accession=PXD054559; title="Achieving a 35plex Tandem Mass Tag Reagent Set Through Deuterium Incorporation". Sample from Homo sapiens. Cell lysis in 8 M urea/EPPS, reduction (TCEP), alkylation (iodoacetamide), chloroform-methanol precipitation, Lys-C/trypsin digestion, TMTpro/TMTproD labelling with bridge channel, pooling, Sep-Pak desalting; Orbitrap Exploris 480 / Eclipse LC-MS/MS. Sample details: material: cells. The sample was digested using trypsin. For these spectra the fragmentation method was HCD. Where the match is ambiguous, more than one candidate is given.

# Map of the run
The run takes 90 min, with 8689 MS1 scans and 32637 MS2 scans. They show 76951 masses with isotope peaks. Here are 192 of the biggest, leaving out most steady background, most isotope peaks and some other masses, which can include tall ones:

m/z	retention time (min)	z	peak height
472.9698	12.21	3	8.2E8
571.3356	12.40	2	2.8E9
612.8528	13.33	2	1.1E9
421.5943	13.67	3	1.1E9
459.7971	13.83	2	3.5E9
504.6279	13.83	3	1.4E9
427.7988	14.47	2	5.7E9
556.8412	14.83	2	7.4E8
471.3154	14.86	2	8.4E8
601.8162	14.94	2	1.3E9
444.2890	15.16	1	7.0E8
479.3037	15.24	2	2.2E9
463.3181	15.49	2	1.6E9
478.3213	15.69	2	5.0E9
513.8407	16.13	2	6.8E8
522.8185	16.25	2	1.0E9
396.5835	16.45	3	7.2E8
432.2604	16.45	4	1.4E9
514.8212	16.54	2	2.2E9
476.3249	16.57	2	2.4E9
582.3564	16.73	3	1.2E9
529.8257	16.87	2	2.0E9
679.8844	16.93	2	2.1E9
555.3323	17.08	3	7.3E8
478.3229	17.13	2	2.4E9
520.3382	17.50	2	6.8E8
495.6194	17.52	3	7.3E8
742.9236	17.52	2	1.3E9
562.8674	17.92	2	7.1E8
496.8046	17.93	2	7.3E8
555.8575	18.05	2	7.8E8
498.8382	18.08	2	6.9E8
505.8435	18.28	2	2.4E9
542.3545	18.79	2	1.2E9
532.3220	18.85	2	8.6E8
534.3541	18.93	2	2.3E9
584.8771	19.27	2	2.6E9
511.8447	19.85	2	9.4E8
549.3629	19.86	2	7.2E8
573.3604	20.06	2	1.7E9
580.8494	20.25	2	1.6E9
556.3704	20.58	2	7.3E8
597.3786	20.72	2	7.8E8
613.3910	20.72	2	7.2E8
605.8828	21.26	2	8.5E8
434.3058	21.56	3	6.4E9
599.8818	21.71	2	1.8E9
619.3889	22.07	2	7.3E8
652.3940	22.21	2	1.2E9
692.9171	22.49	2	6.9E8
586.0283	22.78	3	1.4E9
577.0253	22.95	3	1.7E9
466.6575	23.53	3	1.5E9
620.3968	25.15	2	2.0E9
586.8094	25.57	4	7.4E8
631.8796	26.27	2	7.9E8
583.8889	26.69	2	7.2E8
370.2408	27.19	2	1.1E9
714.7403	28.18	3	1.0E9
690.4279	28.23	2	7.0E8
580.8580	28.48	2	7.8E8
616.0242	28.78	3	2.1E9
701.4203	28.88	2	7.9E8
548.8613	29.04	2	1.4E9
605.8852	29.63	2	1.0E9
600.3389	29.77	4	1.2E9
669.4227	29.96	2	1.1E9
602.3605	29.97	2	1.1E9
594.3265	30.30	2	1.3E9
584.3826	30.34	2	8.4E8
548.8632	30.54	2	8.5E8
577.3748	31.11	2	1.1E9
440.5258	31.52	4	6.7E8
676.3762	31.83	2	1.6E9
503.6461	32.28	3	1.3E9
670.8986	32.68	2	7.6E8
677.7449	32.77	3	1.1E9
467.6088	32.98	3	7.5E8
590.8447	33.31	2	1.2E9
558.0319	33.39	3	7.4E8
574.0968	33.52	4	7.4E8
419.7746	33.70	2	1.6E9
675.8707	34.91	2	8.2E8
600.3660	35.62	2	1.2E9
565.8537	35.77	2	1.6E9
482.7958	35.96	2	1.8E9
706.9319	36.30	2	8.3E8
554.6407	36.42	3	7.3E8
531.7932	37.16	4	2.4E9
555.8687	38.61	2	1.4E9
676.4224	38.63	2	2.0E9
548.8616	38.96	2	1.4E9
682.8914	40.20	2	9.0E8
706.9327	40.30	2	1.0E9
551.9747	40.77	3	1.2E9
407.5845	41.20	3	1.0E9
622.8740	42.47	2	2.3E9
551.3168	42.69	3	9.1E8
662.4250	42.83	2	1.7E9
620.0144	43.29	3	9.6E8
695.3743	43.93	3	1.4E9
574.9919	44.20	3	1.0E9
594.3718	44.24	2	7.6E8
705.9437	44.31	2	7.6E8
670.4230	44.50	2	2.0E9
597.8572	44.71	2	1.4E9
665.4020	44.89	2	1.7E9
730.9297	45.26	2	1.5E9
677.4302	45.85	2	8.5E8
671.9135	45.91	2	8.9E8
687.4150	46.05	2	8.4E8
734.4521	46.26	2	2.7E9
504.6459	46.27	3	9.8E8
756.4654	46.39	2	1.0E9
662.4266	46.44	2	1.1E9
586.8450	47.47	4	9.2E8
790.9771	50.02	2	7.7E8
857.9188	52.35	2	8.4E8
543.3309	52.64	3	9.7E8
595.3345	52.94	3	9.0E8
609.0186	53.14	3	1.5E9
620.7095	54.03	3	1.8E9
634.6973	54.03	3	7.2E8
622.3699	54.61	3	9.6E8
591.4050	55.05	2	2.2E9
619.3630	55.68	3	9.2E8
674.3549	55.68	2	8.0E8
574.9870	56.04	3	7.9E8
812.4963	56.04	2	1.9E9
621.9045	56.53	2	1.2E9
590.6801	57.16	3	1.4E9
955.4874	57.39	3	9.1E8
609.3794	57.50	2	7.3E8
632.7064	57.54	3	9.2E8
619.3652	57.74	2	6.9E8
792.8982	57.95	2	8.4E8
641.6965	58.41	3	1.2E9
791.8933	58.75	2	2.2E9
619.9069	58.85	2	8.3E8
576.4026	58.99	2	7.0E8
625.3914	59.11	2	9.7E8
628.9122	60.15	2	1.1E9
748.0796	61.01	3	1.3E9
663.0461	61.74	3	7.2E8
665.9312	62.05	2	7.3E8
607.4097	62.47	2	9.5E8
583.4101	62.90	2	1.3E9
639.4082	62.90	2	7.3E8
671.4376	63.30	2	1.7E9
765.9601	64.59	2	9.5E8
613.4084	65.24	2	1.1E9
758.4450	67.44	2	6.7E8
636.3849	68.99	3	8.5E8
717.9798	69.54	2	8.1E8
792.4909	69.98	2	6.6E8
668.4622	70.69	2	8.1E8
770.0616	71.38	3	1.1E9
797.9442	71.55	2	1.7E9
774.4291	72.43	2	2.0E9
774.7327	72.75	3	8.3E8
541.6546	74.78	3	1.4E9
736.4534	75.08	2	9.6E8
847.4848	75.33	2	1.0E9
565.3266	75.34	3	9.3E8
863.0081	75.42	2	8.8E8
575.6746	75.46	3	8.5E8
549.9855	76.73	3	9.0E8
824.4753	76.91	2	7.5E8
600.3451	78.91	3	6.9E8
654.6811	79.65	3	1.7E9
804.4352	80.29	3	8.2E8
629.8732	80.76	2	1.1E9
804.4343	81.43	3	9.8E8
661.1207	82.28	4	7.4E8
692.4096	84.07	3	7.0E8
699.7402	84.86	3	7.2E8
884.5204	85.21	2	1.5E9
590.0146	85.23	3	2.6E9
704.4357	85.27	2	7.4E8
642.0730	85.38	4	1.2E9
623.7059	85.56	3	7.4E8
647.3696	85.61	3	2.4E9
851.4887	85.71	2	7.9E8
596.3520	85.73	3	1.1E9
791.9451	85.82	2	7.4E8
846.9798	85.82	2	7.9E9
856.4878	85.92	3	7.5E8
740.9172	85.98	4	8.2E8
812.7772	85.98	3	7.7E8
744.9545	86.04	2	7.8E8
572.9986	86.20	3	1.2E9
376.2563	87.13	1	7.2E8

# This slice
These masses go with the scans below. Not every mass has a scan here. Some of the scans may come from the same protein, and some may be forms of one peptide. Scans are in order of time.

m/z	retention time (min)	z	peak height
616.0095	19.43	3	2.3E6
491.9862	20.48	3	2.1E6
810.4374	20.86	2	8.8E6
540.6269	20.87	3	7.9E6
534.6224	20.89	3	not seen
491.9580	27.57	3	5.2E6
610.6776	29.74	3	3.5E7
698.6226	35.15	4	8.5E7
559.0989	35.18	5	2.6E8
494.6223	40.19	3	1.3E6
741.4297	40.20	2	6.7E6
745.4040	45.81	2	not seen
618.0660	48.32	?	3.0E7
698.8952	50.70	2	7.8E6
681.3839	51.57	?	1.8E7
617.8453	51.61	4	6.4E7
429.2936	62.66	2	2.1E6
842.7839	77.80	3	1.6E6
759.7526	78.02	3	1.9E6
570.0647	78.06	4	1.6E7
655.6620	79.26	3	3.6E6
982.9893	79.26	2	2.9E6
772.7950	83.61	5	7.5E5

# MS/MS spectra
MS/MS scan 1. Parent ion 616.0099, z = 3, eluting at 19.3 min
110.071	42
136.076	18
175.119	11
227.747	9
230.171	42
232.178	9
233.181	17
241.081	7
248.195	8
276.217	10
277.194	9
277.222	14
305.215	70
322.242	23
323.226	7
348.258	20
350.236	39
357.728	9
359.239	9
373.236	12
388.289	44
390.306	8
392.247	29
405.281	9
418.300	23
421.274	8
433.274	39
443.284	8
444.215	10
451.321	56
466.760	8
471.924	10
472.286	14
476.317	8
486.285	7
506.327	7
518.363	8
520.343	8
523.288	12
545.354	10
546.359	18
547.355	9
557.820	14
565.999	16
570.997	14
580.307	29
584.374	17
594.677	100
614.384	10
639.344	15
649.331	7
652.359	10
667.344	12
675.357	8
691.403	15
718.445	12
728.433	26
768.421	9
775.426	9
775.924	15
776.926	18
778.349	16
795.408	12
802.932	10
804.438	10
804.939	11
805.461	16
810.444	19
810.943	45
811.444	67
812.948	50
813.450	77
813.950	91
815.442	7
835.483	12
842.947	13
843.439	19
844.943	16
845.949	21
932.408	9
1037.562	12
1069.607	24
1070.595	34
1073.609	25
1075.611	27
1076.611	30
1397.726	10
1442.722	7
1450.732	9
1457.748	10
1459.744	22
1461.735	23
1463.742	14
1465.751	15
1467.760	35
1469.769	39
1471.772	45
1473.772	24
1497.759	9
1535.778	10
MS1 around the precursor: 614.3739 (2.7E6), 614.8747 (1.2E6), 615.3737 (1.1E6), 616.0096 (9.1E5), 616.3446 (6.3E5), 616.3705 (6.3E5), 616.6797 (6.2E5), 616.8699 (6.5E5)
Top candidate: [TMTpro]-LGNRPEM[Oxidation]NYK[TMTpro] (highly likely)
Protein: Phosphorylated adapter RNA export protein (PHAX, Q9H814)
Annotation: imm Y at 136.076, cleaved tag at 305.215, b4^2+ at 373.236, a1 at 390.306, b1 at 418.300, y1 at 451.321, b6^2+ at 486.285, precursor-CH4SO^3+ at 594.677, y2 at 614.384, y3 at 728.433, y6-CH4SO at 1037.562

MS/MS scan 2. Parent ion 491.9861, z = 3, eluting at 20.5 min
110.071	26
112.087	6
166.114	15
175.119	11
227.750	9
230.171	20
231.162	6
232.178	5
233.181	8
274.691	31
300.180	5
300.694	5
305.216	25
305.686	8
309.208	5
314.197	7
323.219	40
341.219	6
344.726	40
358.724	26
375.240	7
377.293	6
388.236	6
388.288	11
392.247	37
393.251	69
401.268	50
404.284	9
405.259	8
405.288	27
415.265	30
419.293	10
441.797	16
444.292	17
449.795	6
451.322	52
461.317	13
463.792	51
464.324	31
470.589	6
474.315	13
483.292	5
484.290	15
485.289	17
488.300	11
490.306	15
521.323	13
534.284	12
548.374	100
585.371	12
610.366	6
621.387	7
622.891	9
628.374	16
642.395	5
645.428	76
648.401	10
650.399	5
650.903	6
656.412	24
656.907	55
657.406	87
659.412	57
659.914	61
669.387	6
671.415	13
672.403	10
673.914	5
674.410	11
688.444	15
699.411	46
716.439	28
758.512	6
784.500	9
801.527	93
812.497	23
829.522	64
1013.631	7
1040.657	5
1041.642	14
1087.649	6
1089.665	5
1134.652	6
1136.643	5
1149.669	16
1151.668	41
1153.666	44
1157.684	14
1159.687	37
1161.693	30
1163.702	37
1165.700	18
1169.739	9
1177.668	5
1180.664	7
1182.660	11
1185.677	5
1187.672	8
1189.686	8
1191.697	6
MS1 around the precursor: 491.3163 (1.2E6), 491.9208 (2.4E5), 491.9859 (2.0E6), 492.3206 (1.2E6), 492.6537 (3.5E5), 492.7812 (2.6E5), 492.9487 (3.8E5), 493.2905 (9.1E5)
Top candidate: [TMTpro]-RPSALPPK[TMTpro] (almost certain)
Protein: Sesquipedalian-1 (PHETA1, Q8N4B1)
Annotation: imm R-NH3 at 112.087, b1^2+ at 231.162, y2^2+ at 274.691, cleaved tag at 305.216, b3-H2O^2+ at 314.197, y3^2+ at 323.219, b4^2+ at 358.724, b5^2+ at 415.265, y1 at 451.322, b1 at 461.317, b6^2+ at 463.792, y2 at 548.374, b3-NH3 at 628.374, y3 at 645.428, a4 at 688.444, b4-NH3 at 699.411, b4 at 716.439, y4 at 758.512, a5 at 801.527, b5-NH3 at 812.497, b5 at 829.522, y7 at 1013.631

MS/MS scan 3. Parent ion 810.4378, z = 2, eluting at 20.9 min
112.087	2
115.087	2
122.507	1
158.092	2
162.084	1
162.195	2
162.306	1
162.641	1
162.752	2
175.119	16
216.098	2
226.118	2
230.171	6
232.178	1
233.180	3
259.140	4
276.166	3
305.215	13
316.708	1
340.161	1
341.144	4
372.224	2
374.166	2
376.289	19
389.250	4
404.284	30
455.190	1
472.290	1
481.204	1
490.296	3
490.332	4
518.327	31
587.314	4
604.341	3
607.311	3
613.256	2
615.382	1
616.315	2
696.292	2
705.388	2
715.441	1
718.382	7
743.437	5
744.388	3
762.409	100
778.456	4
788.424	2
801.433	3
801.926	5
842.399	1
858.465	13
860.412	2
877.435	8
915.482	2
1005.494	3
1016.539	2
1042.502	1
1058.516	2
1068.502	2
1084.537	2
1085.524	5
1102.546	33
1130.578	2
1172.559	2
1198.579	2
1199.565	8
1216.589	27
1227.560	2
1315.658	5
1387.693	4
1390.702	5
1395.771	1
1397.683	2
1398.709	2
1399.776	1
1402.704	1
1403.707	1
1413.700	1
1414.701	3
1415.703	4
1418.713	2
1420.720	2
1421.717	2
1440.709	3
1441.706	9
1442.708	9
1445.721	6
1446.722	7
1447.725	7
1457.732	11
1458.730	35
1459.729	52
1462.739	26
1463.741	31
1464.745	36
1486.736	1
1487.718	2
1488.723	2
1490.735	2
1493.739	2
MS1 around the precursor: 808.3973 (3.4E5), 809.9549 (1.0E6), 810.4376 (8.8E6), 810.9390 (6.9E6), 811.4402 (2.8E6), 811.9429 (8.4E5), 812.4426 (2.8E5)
Top candidate: [TMTpro]-VNPQDGTNTLTR (almost certain)
Protein: Histone-lysine N-methyltransferase EHMT1 (EHMT1, Q9H9B1)
Annotation: imm R-NH3 at 112.087, y1-NH3 at 158.092, y1 at 175.119, int(TN) at 216.098, int(PQ) at 226.118, y2-NH3 at 259.140, y2 at 276.166, cleaved tag at 305.215, int(NPQ) at 340.161, int(PQD) at 341.144, y3-NH3 at 372.224, int(GTNT) at 374.166, a1 at 376.289, y3 at 389.250, b1 at 404.284, int(NPQD) at 455.190, y4-H2O at 472.290, y4 at 490.296, a2 at 490.332, b2 at 518.327, y5-NH3 at 587.314, y5 at 604.341, int(PQDGTN) at 613.256, b3 at 615.382, y6 at 705.388, a4 at 715.441, b4 at 743.437, y7 at 762.409, precursor-H2O^2+ at 801.433, precursor-NH3^2+ at 801.926, b5 at 858.465, y8-NH3 at 860.412, y8 at 877.435, b6 at 915.482, y9 at 1005.494, b7 at 1016.539, y10-H2O at 1084.537, y10-NH3 at 1085.524, y10 at 1102.546, b8 at 1130.578, y11-H2O at 1198.579, y11-NH3 at 1199.565, y11 at 1216.589

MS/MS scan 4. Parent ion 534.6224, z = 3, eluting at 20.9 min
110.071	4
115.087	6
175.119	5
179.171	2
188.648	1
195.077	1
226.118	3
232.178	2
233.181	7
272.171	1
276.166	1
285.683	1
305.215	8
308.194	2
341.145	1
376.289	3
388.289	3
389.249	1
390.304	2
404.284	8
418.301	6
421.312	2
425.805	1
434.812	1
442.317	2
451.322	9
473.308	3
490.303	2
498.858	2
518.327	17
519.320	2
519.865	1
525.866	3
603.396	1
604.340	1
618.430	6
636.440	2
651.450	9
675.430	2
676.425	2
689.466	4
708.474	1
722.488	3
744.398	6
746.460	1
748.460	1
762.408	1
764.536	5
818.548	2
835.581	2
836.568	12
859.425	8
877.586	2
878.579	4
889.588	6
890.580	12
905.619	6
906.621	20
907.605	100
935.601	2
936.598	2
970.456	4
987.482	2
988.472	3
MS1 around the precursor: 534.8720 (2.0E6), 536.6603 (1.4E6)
Top candidate: [TMTpro]-VNPQD[Dehydrated]GTNTLTR (about even); [TMTpro]-VNPQDGT[Dehydrated]NTLTR (about even)
Protein: Histone-lysine N-methyltransferase EHMT1 (EHMT1, Q9H9B1)
Annotation, taking the likeliest candidate: y1 at 175.119, y2 at 276.166, cleaved tag at 305.215, a1 at 376.289, y3 at 389.249, b1 at 404.284, y4 at 490.303, b2 at 518.327, y5 at 604.340, y7-H2O at 744.398, y7 at 762.408, y8 at 859.425, y9-NH3 at 970.456, y9 at 987.482

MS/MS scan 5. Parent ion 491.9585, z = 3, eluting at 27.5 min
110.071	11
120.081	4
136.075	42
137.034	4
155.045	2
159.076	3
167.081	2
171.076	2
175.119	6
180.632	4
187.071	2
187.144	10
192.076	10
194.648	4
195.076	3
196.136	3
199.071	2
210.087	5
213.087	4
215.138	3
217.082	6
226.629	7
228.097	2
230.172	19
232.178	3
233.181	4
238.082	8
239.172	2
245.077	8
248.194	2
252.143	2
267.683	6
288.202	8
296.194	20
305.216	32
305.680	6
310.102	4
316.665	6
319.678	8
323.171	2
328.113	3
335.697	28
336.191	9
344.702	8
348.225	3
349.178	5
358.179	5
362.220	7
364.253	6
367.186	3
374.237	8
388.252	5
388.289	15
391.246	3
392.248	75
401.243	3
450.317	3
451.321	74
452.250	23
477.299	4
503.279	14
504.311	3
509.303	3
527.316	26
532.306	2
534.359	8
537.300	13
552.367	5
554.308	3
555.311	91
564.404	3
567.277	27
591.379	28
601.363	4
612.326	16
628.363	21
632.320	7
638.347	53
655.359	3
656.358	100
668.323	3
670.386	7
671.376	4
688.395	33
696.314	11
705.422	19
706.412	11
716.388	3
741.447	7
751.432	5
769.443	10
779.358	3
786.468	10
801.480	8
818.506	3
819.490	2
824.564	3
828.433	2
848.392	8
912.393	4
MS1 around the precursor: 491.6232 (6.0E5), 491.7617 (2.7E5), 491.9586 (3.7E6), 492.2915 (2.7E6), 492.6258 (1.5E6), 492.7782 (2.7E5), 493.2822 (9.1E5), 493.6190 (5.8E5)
Top candidate: [TMTpro]-SYTLNGT[Dehydrated]K[TMTpro] (highly likely)
Protein: Glutaryl-CoA dehydrogenase, mitochondrial (GCDH, Q92947)
Annotation: imm Y at 136.075, int(TL-CO) at 187.144, int(TL) at 215.138, y2^2+ at 267.683, y3^2+ at 296.194, cleaved tag at 305.216, y4-NH3^2+ at 344.702, a1 at 364.253, b1 at 392.248, y5-NH3^2+ at 401.243, y1 at 451.321, a2 at 527.316, y2 at 534.359, b2-H2O at 537.300, b2 at 555.311, y3 at 591.379, a3 at 628.363, b3-H2O at 638.347, b3 at 656.358, y4-NH3 at 688.395, y4 at 705.422, a4 at 741.447, b4-H2O at 751.432, b4 at 769.443, y5-NH3 at 801.480, y5 at 818.506

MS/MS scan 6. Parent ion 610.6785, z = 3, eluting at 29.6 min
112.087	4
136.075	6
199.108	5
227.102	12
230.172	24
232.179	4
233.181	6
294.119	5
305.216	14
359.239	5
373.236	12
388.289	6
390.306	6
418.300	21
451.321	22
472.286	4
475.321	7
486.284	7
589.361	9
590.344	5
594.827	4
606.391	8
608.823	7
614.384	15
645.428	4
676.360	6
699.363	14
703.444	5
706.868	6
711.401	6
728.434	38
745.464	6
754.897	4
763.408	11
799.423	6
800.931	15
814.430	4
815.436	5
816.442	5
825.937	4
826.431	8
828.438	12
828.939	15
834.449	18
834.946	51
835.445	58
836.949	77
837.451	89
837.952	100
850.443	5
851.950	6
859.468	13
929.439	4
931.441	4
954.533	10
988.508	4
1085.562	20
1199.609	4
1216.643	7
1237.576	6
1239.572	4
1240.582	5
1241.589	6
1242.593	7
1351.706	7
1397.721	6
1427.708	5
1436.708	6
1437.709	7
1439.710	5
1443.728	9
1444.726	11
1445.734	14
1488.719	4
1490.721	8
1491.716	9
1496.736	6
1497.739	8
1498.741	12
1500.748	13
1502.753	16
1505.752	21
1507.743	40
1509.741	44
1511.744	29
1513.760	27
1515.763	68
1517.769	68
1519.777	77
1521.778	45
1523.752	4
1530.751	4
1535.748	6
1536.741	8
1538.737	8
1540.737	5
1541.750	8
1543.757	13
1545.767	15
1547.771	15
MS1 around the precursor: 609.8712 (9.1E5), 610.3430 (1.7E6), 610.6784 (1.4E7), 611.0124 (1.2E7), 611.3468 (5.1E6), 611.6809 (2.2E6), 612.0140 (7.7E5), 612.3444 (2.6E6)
Compared with scan 1, the neutral mass is about 15.99 Da lighter. The peaks in common include that scan's b1, b4^2+, b6^2+, y1, y2 and y3.
Top candidate: [TMTpro]-LGNRPEMNYK[TMTpro] (highly likely)
Protein: Phosphorylated adapter RNA export protein (PHAX, Q9H814)
Annotation: imm R-NH3 at 112.087, imm Y at 136.075, cleaved tag at 305.216, b4^2+ at 373.236, a1 at 390.306, b1 at 418.300, y1 at 451.321, b2 at 475.321, b6^2+ at 486.284, b3 at 589.361, b8^2+ at 608.823, y2 at 614.384, y9^2+ at 706.868, y3-NH3 at 711.401, y3 at 728.434, b4 at 745.464, y4 at 859.468, b6-NH3 at 954.533, y5 at 988.508, y6 at 1085.562, b8-NH3 at 1199.609, b8 at 1216.643

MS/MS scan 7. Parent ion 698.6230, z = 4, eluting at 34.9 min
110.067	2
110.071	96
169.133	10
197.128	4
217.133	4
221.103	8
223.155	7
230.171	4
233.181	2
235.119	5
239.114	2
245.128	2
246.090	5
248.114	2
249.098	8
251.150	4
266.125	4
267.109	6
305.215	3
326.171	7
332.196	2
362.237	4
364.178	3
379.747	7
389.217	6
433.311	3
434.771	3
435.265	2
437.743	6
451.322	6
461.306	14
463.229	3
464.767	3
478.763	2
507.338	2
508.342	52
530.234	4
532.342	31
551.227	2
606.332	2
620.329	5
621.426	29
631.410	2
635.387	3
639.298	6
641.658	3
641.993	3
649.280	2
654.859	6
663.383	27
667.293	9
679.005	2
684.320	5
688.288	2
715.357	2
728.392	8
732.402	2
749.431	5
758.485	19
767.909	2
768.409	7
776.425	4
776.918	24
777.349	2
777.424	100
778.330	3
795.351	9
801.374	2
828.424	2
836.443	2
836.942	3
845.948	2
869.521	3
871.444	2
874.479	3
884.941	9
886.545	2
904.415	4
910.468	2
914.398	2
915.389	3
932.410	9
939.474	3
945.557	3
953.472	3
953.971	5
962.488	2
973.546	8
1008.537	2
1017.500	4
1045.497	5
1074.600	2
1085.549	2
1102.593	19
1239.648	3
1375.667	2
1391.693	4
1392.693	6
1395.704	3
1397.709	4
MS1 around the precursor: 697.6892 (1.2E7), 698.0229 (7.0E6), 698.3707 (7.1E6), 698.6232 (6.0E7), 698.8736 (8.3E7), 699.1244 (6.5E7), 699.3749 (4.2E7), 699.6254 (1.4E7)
Top candidate: [TMTpro]-GVAMNPVEHPFGGGNHQHIGK[TMTpro] (almost certain)
Protein: Large ribosomal subunit protein uL2 (RPL8, P62917)
Annotation: imm H at 110.071, int(PV-CO) at 169.133, int(PV) at 197.128, int(PF-CO) at 217.133, int(HI-CO) at 223.155, int(HP) at 235.119, int(EH-CO) at 239.114, int(PF) at 245.128, int(MN) at 246.090, int(EH-H2O) at 249.098, int(HI) at 251.150, int(HQ) at 266.125, int(EH) at 267.109, cleaved tag at 305.215, int(PVE) at 326.171, b1 at 362.237, y4^2+ at 379.747, a2 at 433.311, y5-NH3^2+ at 435.265, y1 at 451.322, b2 at 461.306, int(PVEH) at 463.229, y2 at 508.342, int(PFGGGN) at 530.234, b3 at 532.342, b9^2+ at 620.329, y3 at 621.426, a4 at 635.387, y10^2+ at 654.859, b4 at 663.383, y11^2+ at 728.392, a5 at 749.431, y4 at 758.485, y12-NH3^2+ at 768.409, y12^2+ at 776.918, b5 at 777.424, y13-NH3^2+ at 836.942, y5-NH3 at 869.521, b6 at 874.479, b15^2+ at 884.941, y5 at 886.545, a7 at 945.557, b16^2+ at 953.472, b16^2+ isotope at 953.971, b7 at 973.546, b17^2+ at 1017.500, a8 at 1074.600, b8 at 1102.593, b9 at 1239.648

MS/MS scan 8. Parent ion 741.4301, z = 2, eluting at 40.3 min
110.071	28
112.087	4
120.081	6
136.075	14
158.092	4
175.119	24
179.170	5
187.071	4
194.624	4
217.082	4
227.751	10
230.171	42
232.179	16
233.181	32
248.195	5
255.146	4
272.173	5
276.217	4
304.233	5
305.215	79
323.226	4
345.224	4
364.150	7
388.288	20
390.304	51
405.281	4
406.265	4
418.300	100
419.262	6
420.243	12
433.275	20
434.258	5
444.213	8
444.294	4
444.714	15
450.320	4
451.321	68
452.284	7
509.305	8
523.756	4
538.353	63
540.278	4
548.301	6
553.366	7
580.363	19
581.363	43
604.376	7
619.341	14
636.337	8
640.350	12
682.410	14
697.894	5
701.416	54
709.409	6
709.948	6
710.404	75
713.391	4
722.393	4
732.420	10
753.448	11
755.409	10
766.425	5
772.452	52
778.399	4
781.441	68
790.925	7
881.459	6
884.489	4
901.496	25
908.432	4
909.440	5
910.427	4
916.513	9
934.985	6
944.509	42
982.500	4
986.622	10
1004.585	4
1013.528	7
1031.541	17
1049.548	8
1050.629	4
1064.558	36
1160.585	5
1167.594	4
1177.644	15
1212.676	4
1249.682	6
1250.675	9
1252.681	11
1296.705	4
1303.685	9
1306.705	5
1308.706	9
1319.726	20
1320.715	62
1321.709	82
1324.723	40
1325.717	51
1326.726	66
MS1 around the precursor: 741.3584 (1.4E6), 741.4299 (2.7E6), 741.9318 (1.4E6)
Top candidate: [TMTpro]-LYEAYSK[TMTpro] (almost certain)
Protein: Cell division control protein 6 homolog (CDC6, Q99741)
Annotation: imm Y at 136.075, cleaved tag at 305.215, int(YEA) at 364.150, a1 at 390.304, b1 at 418.300, y1 at 451.321, y2 at 538.353, a2 at 553.366, b2 at 581.363, a3 at 682.410, y3 at 701.416, b3 at 710.404, precursor-H2O^2+ at 732.420, a4 at 753.448, y4 at 772.452, b4 at 781.441, y5 at 901.496, a5 at 916.513, b5 at 944.509, b6-H2O at 1013.528, b6 at 1031.541, y6 at 1064.558

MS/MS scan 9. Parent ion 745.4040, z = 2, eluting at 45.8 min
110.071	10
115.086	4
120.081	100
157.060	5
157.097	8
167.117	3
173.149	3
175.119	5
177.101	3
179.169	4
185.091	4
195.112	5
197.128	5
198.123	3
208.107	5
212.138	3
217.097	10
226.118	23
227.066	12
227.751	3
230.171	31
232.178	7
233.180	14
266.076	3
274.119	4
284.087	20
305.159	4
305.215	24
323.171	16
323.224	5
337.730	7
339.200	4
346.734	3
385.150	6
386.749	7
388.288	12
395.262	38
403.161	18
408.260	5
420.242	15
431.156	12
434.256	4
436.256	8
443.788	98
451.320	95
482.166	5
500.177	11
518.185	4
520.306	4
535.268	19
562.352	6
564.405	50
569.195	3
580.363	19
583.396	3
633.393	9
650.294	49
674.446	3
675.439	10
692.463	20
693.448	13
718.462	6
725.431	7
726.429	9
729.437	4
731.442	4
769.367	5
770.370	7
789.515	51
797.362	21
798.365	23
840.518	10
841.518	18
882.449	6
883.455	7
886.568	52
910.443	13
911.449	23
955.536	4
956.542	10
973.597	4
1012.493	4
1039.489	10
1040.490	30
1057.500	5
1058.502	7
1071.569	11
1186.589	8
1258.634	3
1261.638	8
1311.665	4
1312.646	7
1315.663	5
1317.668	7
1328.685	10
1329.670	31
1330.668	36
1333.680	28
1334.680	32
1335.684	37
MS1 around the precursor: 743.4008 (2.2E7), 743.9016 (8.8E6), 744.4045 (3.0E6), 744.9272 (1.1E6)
Top candidate: [TMTpro]-DDDFLEK[TMTpro] (more likely than not); [TMTpro]-DDDFIEK[TMTpro] (less likely)
Protein: Activating transcription factor 7-interacting protein 1 (ATF7IP, Q6VMQ6) (or a close relative)
Annotation, taking the likeliest candidate: imm F at 120.081, cleaved tag at 305.215, b1 at 420.242, y1 at 451.320, b2 at 535.268, y2-H2O at 562.352, y2 at 580.363, b3 at 650.294, y3-H2O at 675.439, y3 at 693.448, a4 at 769.367, b4 at 797.362, y4 at 840.518, a5 at 882.449, b5 at 910.443, y5 at 955.536, b6 at 1039.489

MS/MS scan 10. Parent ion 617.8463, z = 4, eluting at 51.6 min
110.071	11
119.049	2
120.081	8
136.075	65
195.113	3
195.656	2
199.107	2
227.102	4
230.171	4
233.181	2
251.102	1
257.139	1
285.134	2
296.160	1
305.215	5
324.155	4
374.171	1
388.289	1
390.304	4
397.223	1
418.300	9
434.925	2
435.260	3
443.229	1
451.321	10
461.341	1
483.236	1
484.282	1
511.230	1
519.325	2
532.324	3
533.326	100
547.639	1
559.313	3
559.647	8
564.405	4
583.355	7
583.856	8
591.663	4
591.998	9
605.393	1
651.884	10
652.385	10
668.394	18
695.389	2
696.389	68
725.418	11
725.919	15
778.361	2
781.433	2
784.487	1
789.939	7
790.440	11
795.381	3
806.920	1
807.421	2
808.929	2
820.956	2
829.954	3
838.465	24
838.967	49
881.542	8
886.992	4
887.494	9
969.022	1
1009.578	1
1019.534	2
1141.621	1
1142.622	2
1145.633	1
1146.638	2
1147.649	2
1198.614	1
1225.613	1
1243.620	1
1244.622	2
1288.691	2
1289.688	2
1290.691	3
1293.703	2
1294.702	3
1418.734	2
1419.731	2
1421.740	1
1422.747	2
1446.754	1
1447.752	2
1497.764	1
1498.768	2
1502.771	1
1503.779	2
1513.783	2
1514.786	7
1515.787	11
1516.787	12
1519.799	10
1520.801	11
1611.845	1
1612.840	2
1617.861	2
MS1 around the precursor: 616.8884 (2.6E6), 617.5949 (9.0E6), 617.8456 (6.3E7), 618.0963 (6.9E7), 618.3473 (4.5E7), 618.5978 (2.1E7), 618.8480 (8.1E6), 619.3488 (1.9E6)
Top candidate: [TMTpro]-IDYPPEFHQRPGYLK[TMTpro] (almost certain)
Protein: YTH domain-containing protein 1 (YTHDC1, Q96MU7)
Annotation: imm H at 110.071, imm F at 120.081, imm Y at 136.075, int(PP) at 195.113, int(PE-CO) at 199.107, int(PE) at 227.102, int(FH-CO) at 257.139, int(FH) at 285.134, cleaved tag at 305.215, int(PPE) at 324.155, int(PEF) at 374.171, a1 at 390.304, b1 at 418.300, y8^3+ at 434.925, y1 at 451.321, int(PEFH) at 511.230, y6^2+ at 519.325, b2 at 533.326, y11^3+ at 559.313, y2 at 564.405, y7^2+ at 583.355, y7^2+ isotope at 583.856, y12^3+ at 591.663, y12^3+ isotope at 591.998, y8^2+ at 651.884, y8^2+ isotope at 652.385, a3 at 668.394, b3 at 696.389, y9^2+ at 725.418, y9^2+ isotope at 725.919, y10-NH3^2+ at 781.433, y4 at 784.487, y10^2+ at 789.939, y10^2+ isotope at 790.440, y11-NH3^2+ at 829.954, y11^2+ at 838.465, y11^2+ isotope at 838.967, y5 at 881.542, y12^2+ at 886.992, y12^2+ isotope at 887.494, b6 at 1019.534

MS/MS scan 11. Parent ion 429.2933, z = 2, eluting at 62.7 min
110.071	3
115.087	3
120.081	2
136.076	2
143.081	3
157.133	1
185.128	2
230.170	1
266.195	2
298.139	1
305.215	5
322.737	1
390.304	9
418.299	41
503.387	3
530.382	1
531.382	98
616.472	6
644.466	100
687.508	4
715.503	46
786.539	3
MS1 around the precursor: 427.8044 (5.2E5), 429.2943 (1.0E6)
Top candidate: no reliable match

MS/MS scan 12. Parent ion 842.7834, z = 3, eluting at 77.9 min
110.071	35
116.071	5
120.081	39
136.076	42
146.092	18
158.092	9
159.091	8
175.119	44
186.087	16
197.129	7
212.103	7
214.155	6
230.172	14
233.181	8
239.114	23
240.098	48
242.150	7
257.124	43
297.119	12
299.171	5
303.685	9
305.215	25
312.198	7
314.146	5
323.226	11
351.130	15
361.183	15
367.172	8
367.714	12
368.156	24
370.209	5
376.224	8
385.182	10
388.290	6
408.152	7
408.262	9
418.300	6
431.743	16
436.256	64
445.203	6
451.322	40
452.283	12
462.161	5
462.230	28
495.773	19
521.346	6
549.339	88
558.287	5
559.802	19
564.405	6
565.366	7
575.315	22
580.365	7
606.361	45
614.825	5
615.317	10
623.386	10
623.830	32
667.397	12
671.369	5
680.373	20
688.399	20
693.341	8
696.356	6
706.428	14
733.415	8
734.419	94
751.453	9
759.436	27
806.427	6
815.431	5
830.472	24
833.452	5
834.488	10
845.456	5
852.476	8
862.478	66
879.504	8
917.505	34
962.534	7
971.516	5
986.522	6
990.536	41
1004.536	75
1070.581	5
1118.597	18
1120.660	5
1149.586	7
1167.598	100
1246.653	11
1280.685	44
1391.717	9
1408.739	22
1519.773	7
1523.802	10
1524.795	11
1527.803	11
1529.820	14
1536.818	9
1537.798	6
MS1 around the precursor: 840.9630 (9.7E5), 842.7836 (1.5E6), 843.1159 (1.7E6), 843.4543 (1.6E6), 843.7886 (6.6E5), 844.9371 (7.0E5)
Top candidate: [TMTpro]-MLGQQQQQLYSSAALLTGER (almost certain)
Protein: Inhibitor of growth protein 2 (ING2, Q9H160)
Annotation: imm Y at 136.076, y1-NH3 at 158.092, y1 at 175.119, int(GQ) at 186.087, int(QL-CO) at 214.155, int(QL) at 242.150, int(QQ) at 257.124, int(LGQ) at 299.171, cleaved tag at 305.215, int(GQQ) at 314.146, y3 at 361.183, int(QQL) at 370.209, int(QQQ) at 385.182, a1 at 408.262, b1 at 436.256, y4-NH3 at 445.203, y4 at 462.230, a2 at 521.346, b2 at 549.339, y5-NH3 at 558.287, y5 at 575.315, b3 at 606.361, y6-NH3 at 671.369, y6 at 688.399, y13-NH3^2+ at 696.356, a4 at 706.428, b4 at 734.419, y7 at 759.436, y8 at 830.472, a5 at 834.488, b5-NH3 at 845.456, b5 at 862.478, y9 at 917.505, y10-H2O at 986.522, b6 at 990.536, y10 at 1004.536, b7 at 1118.597, y11-H2O at 1149.586, y11 at 1167.598, b8 at 1246.653, y12 at 1280.685, y13-NH3 at 1391.717, y13 at 1408.739, y14-NH3 at 1519.773

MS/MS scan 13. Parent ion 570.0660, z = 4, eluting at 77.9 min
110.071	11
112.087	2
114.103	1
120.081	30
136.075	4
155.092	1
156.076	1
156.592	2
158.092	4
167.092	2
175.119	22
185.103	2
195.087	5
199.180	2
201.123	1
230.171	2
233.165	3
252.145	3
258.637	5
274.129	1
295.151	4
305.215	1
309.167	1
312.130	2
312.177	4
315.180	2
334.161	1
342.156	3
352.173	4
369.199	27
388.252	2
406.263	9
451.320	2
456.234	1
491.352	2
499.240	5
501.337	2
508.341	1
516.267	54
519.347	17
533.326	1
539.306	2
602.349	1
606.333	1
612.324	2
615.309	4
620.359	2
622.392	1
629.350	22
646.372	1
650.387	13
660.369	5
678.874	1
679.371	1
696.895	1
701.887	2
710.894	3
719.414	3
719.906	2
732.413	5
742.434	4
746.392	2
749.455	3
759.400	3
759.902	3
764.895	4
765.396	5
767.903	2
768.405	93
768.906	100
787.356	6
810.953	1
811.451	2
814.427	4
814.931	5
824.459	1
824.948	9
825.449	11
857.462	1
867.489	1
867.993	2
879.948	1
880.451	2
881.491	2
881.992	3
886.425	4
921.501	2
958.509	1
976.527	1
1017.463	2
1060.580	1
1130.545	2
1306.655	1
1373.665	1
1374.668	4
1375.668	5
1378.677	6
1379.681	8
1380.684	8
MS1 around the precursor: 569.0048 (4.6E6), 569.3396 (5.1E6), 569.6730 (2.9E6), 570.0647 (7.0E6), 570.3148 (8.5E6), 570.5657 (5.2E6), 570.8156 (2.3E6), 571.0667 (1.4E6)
Top candidate: [TMTpro]-TLMVGDRLETDILFGHR (almost certain)
Protein: Bargin (BARGIN, Q6ZT62) (or a close relative)
Annotation: imm H at 110.071, imm R-NH3 at 112.087, imm F at 120.081, y2^2+ at 156.592, y1-NH3 at 158.092, int(GH-CO) at 167.092, y1 at 175.119, y3^2+ at 185.103, int(GH) at 195.087, y4^2+ at 258.637, y2-NH3 at 295.151, cleaved tag at 305.215, y2 at 312.177, y5^2+ at 315.180, int(FGH) at 342.156, y3-NH3 at 352.173, y3 at 369.199, b1 at 406.263, a2 at 491.352, y4-NH3 at 499.240, b2-H2O at 501.337, y4 at 516.267, b2 at 519.347, b7^2+ at 539.306, y5-NH3 at 612.324, a3 at 622.392, y5 at 629.350, b3 at 650.387, b9^2+ at 660.369, y11^2+ at 678.874, y11^2+ isotope at 679.371, b10-H2O^2+ at 701.887, b10^2+ at 710.894, y6 at 742.434, b4 at 749.455, b11-H2O^2+ at 759.400, b11-H2O^2+ isotope at 759.902, y13^2+ at 764.895, y13^2+ isotope at 765.396, b11^2+ at 768.405, b11^2+ isotope at 768.906, y14^2+ at 814.427, y14^2+ isotope at 814.931, b12^2+ at 824.948, b12^2+ isotope at 825.449, y7 at 857.462, y15^2+ at 879.948, y15^2+ isotope at 880.451, b13^2+ at 881.491, b13^2+ isotope at 881.992, b6 at 921.501, y8 at 958.509, b7-NH3 at 1060.580

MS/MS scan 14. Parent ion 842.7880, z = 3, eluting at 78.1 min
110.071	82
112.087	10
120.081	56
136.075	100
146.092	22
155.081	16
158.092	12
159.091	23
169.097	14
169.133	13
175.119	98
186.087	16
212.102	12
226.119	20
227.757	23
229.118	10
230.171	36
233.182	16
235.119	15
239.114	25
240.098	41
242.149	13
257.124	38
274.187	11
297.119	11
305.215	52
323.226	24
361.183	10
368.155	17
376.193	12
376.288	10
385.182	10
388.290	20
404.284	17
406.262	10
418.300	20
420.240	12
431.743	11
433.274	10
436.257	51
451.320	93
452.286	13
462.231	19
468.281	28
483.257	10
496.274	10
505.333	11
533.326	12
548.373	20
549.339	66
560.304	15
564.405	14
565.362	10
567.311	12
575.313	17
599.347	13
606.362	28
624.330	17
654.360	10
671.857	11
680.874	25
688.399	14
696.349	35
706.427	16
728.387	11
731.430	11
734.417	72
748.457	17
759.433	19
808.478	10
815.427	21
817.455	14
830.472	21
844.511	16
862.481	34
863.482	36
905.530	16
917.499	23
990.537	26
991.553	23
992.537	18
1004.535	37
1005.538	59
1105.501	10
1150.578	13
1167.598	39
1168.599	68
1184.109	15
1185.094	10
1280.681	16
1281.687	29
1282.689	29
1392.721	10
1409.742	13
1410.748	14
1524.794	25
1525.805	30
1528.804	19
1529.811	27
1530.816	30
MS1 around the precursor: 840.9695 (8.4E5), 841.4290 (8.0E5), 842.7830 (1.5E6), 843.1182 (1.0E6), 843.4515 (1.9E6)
The same precursor as scan 12 and at about the same time. The peaks in common include that scan's y5, y6, y7, y8, y9, y10, y11 and y12.
Top candidate: [TMTpro]-MLGQQQQQLYSSAALLTGER (highly likely)
Protein: Inhibitor of growth protein 2 (ING2, Q9H160)
Annotation: imm R-NH3 at 112.087, imm Y at 136.075, y1-NH3 at 158.092, y1 at 175.119, cleaved tag at 305.215, y3 at 361.183, int(QQQ) at 385.182, b1 at 436.257, y4 at 462.231, b2 at 549.339, y5 at 575.313, b3 at 606.362, y6 at 688.399, a4 at 706.427, b4 at 734.417, y7 at 759.433, y8 at 830.472, b5 at 862.481, b5 isotope at 863.482, y9 at 917.499, b6 at 990.537, y10 at 1004.535, y11-NH3 at 1150.578, y11 at 1167.598, y12 at 1280.681

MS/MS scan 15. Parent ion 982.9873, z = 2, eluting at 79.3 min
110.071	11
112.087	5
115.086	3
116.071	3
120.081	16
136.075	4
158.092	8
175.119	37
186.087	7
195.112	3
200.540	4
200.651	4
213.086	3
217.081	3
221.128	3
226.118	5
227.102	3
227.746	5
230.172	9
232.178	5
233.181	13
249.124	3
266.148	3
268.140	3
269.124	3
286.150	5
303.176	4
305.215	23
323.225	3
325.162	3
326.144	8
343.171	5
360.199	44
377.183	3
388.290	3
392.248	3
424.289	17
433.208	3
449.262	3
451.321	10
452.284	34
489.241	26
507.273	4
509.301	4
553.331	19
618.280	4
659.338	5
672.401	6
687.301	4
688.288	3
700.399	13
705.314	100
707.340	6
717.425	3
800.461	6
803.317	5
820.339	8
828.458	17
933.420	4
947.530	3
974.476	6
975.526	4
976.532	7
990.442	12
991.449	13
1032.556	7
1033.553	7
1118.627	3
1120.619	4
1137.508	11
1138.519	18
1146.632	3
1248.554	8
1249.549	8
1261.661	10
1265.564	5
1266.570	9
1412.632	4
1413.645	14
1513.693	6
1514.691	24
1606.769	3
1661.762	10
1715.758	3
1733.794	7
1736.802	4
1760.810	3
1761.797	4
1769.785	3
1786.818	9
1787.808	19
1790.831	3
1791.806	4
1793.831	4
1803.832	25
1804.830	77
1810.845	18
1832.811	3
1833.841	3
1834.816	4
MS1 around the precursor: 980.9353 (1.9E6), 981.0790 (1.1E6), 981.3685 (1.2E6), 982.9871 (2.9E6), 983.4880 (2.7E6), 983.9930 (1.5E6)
Top candidate: [TMTpro]-FTFQFGLDSEEGQR (almost certain)
Protein: DCN1-like protein 3 (DCUN1D3, Q8IWE4)
Annotation: imm R-NH3 at 112.087, imm F at 120.081, y1-NH3 at 158.092, y1 at 175.119, int(GQ) at 186.087, int(SE) at 217.081, int(TF-CO) at 221.128, int(TF) at 249.124, y2-NH3 at 286.150, y2 at 303.176, cleaved tag at 305.215, y3-NH3 at 343.171, y3 at 360.199, int(TFQ) at 377.183, a1 at 424.289, int(FGLD) at 433.208, b1 at 452.284, y4 at 489.241, b2 at 553.331, y5 at 618.280, a3 at 672.401, y6-H2O at 687.301, y6-NH3 at 688.288, b3 at 700.399, y6 at 705.314, a4 at 800.461, y7-NH3 at 803.317, y7 at 820.339, b4 at 828.458, y8 at 933.420, a5 at 947.530, precursor-NH3^2+ at 974.476, b5 at 975.526, y9 at 990.442, y9 isotope at 991.449, b6 at 1032.556, b6 isotope at 1033.553, y10 at 1137.508, y11-NH3 at 1248.554, y11-NH3 isotope at 1249.549, y11 at 1265.564, y12 at 1412.632, y13 at 1513.693, b13 at 1790.831

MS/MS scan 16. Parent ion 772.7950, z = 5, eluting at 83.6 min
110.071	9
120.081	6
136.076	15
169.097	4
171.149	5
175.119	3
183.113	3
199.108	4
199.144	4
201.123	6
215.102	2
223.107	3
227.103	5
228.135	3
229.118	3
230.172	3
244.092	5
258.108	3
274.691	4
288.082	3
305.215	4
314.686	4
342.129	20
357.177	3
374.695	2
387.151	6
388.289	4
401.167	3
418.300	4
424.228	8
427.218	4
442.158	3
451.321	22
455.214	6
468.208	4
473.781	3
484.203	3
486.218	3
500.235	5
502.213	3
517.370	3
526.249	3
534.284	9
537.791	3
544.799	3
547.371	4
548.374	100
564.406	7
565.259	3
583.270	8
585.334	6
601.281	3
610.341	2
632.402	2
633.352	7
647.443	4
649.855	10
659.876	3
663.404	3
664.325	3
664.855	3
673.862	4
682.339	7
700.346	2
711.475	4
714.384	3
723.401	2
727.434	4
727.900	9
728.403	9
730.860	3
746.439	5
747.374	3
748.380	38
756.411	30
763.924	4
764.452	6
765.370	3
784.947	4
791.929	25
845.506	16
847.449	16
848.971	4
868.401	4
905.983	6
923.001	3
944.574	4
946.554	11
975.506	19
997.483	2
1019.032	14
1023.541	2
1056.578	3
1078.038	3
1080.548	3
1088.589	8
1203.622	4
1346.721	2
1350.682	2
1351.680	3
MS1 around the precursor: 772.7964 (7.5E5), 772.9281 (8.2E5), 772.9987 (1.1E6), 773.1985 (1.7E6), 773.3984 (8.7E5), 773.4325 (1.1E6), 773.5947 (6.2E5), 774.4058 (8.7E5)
Top candidate: [TMTpro]-NDVDVQIDQESYLPEDIAGGVEIYNGDRK[TMTpro] (almost certain)
Protein: V-type proton ATPase subunit E 1 (ATP6V1E1, P36543)
Annotation: imm Y at 136.076, cleaved tag at 305.215, int(PED) at 342.129, int(QID) at 357.177, y1 at 451.321, int(LPED) at 455.214, int(IDQE) at 486.218, int(PEDIA) at 526.249, b2 at 534.284, int(PEDIAG) at 583.270, y7^2+ at 585.334, b3 at 633.352, y8^2+ at 649.855, y10^2+ at 727.900, y10^2+ isotope at 728.403, b4 at 748.380, y11^2+ at 756.411, y12^2+ at 791.929, b5 at 847.449, y14^2+ at 905.983, b6 at 975.506, y16^2+ at 1019.032, y6 at 1056.578, b7 at 1088.589, b8 at 1203.622

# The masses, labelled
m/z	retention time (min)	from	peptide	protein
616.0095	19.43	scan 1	[TMTpro]-LGNRPEM[Oxidation]NYK[TMTpro]	PHAX
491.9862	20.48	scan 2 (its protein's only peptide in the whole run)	[TMTpro]-RPSALPPK[TMTpro]	PHETA1 (rests on one peptide)
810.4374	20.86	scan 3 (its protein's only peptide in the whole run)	[TMTpro]-VNPQDGTNTLTR	EHMT1 (rests on one peptide)
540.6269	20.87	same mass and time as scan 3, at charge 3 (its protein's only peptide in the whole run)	[TMTpro]-VNPQDGTNTLTR	EHMT1 (rests on one peptide)
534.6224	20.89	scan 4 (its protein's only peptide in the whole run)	[TMTpro]-VNPQD[Dehydrated]GTNTLTR (site uncertain)	EHMT1 (rests on one peptide)
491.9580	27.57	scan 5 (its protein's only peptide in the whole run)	[TMTpro]-SYTLNGT[Dehydrated]K[TMTpro]	GCDH (rests on one peptide)
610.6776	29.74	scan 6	[TMTpro]-LGNRPEMNYK[TMTpro]	PHAX
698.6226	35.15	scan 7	[TMTpro]-GVAMNPVEHPFGGGNHQHIGK[TMTpro]	RPL8
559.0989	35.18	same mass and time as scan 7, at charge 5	[TMTpro]-GVAMNPVEHPFGGGNHQHIGK[TMTpro]	RPL8
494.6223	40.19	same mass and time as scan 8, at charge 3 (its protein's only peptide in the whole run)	[TMTpro]-LYEAYSK[TMTpro]	CDC6 (rests on one peptide)
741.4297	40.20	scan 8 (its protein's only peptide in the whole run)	[TMTpro]-LYEAYSK[TMTpro]	CDC6 (rests on one peptide)
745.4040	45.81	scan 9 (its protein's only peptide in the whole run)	[TMTpro]-DDDFLEK[TMTpro] (I or L uncertain)	ATF7IP (or a close relative) (rests on one peptide)
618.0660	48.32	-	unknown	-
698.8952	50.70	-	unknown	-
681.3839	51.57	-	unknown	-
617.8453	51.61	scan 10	[TMTpro]-IDYPPEFHQRPGYLK[TMTpro]	YTHDC1
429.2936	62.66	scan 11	unknown	-
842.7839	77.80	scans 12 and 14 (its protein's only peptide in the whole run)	[TMTpro]-MLGQQQQQLYSSAALLTGER	ING2 (rests on one peptide)
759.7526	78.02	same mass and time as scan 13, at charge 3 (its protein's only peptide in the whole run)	[TMTpro]-TLMVGDRLETDILFGHR	BARGIN (or a close relative) (rests on one peptide)
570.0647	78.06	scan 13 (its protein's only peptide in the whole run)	[TMTpro]-TLMVGDRLETDILFGHR	BARGIN (or a close relative) (rests on one peptide)
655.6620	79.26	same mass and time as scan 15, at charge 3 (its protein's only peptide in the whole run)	[TMTpro]-FTFQFGLDSEEGQR	DCUN1D3 (rests on one peptide)
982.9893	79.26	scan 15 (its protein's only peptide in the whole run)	[TMTpro]-FTFQFGLDSEEGQR	DCUN1D3 (rests on one peptide)
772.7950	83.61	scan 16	[TMTpro]-NDVDVQIDQESYLPEDIAGGVEIYNGDRK[TMTpro]	ATP6V1E1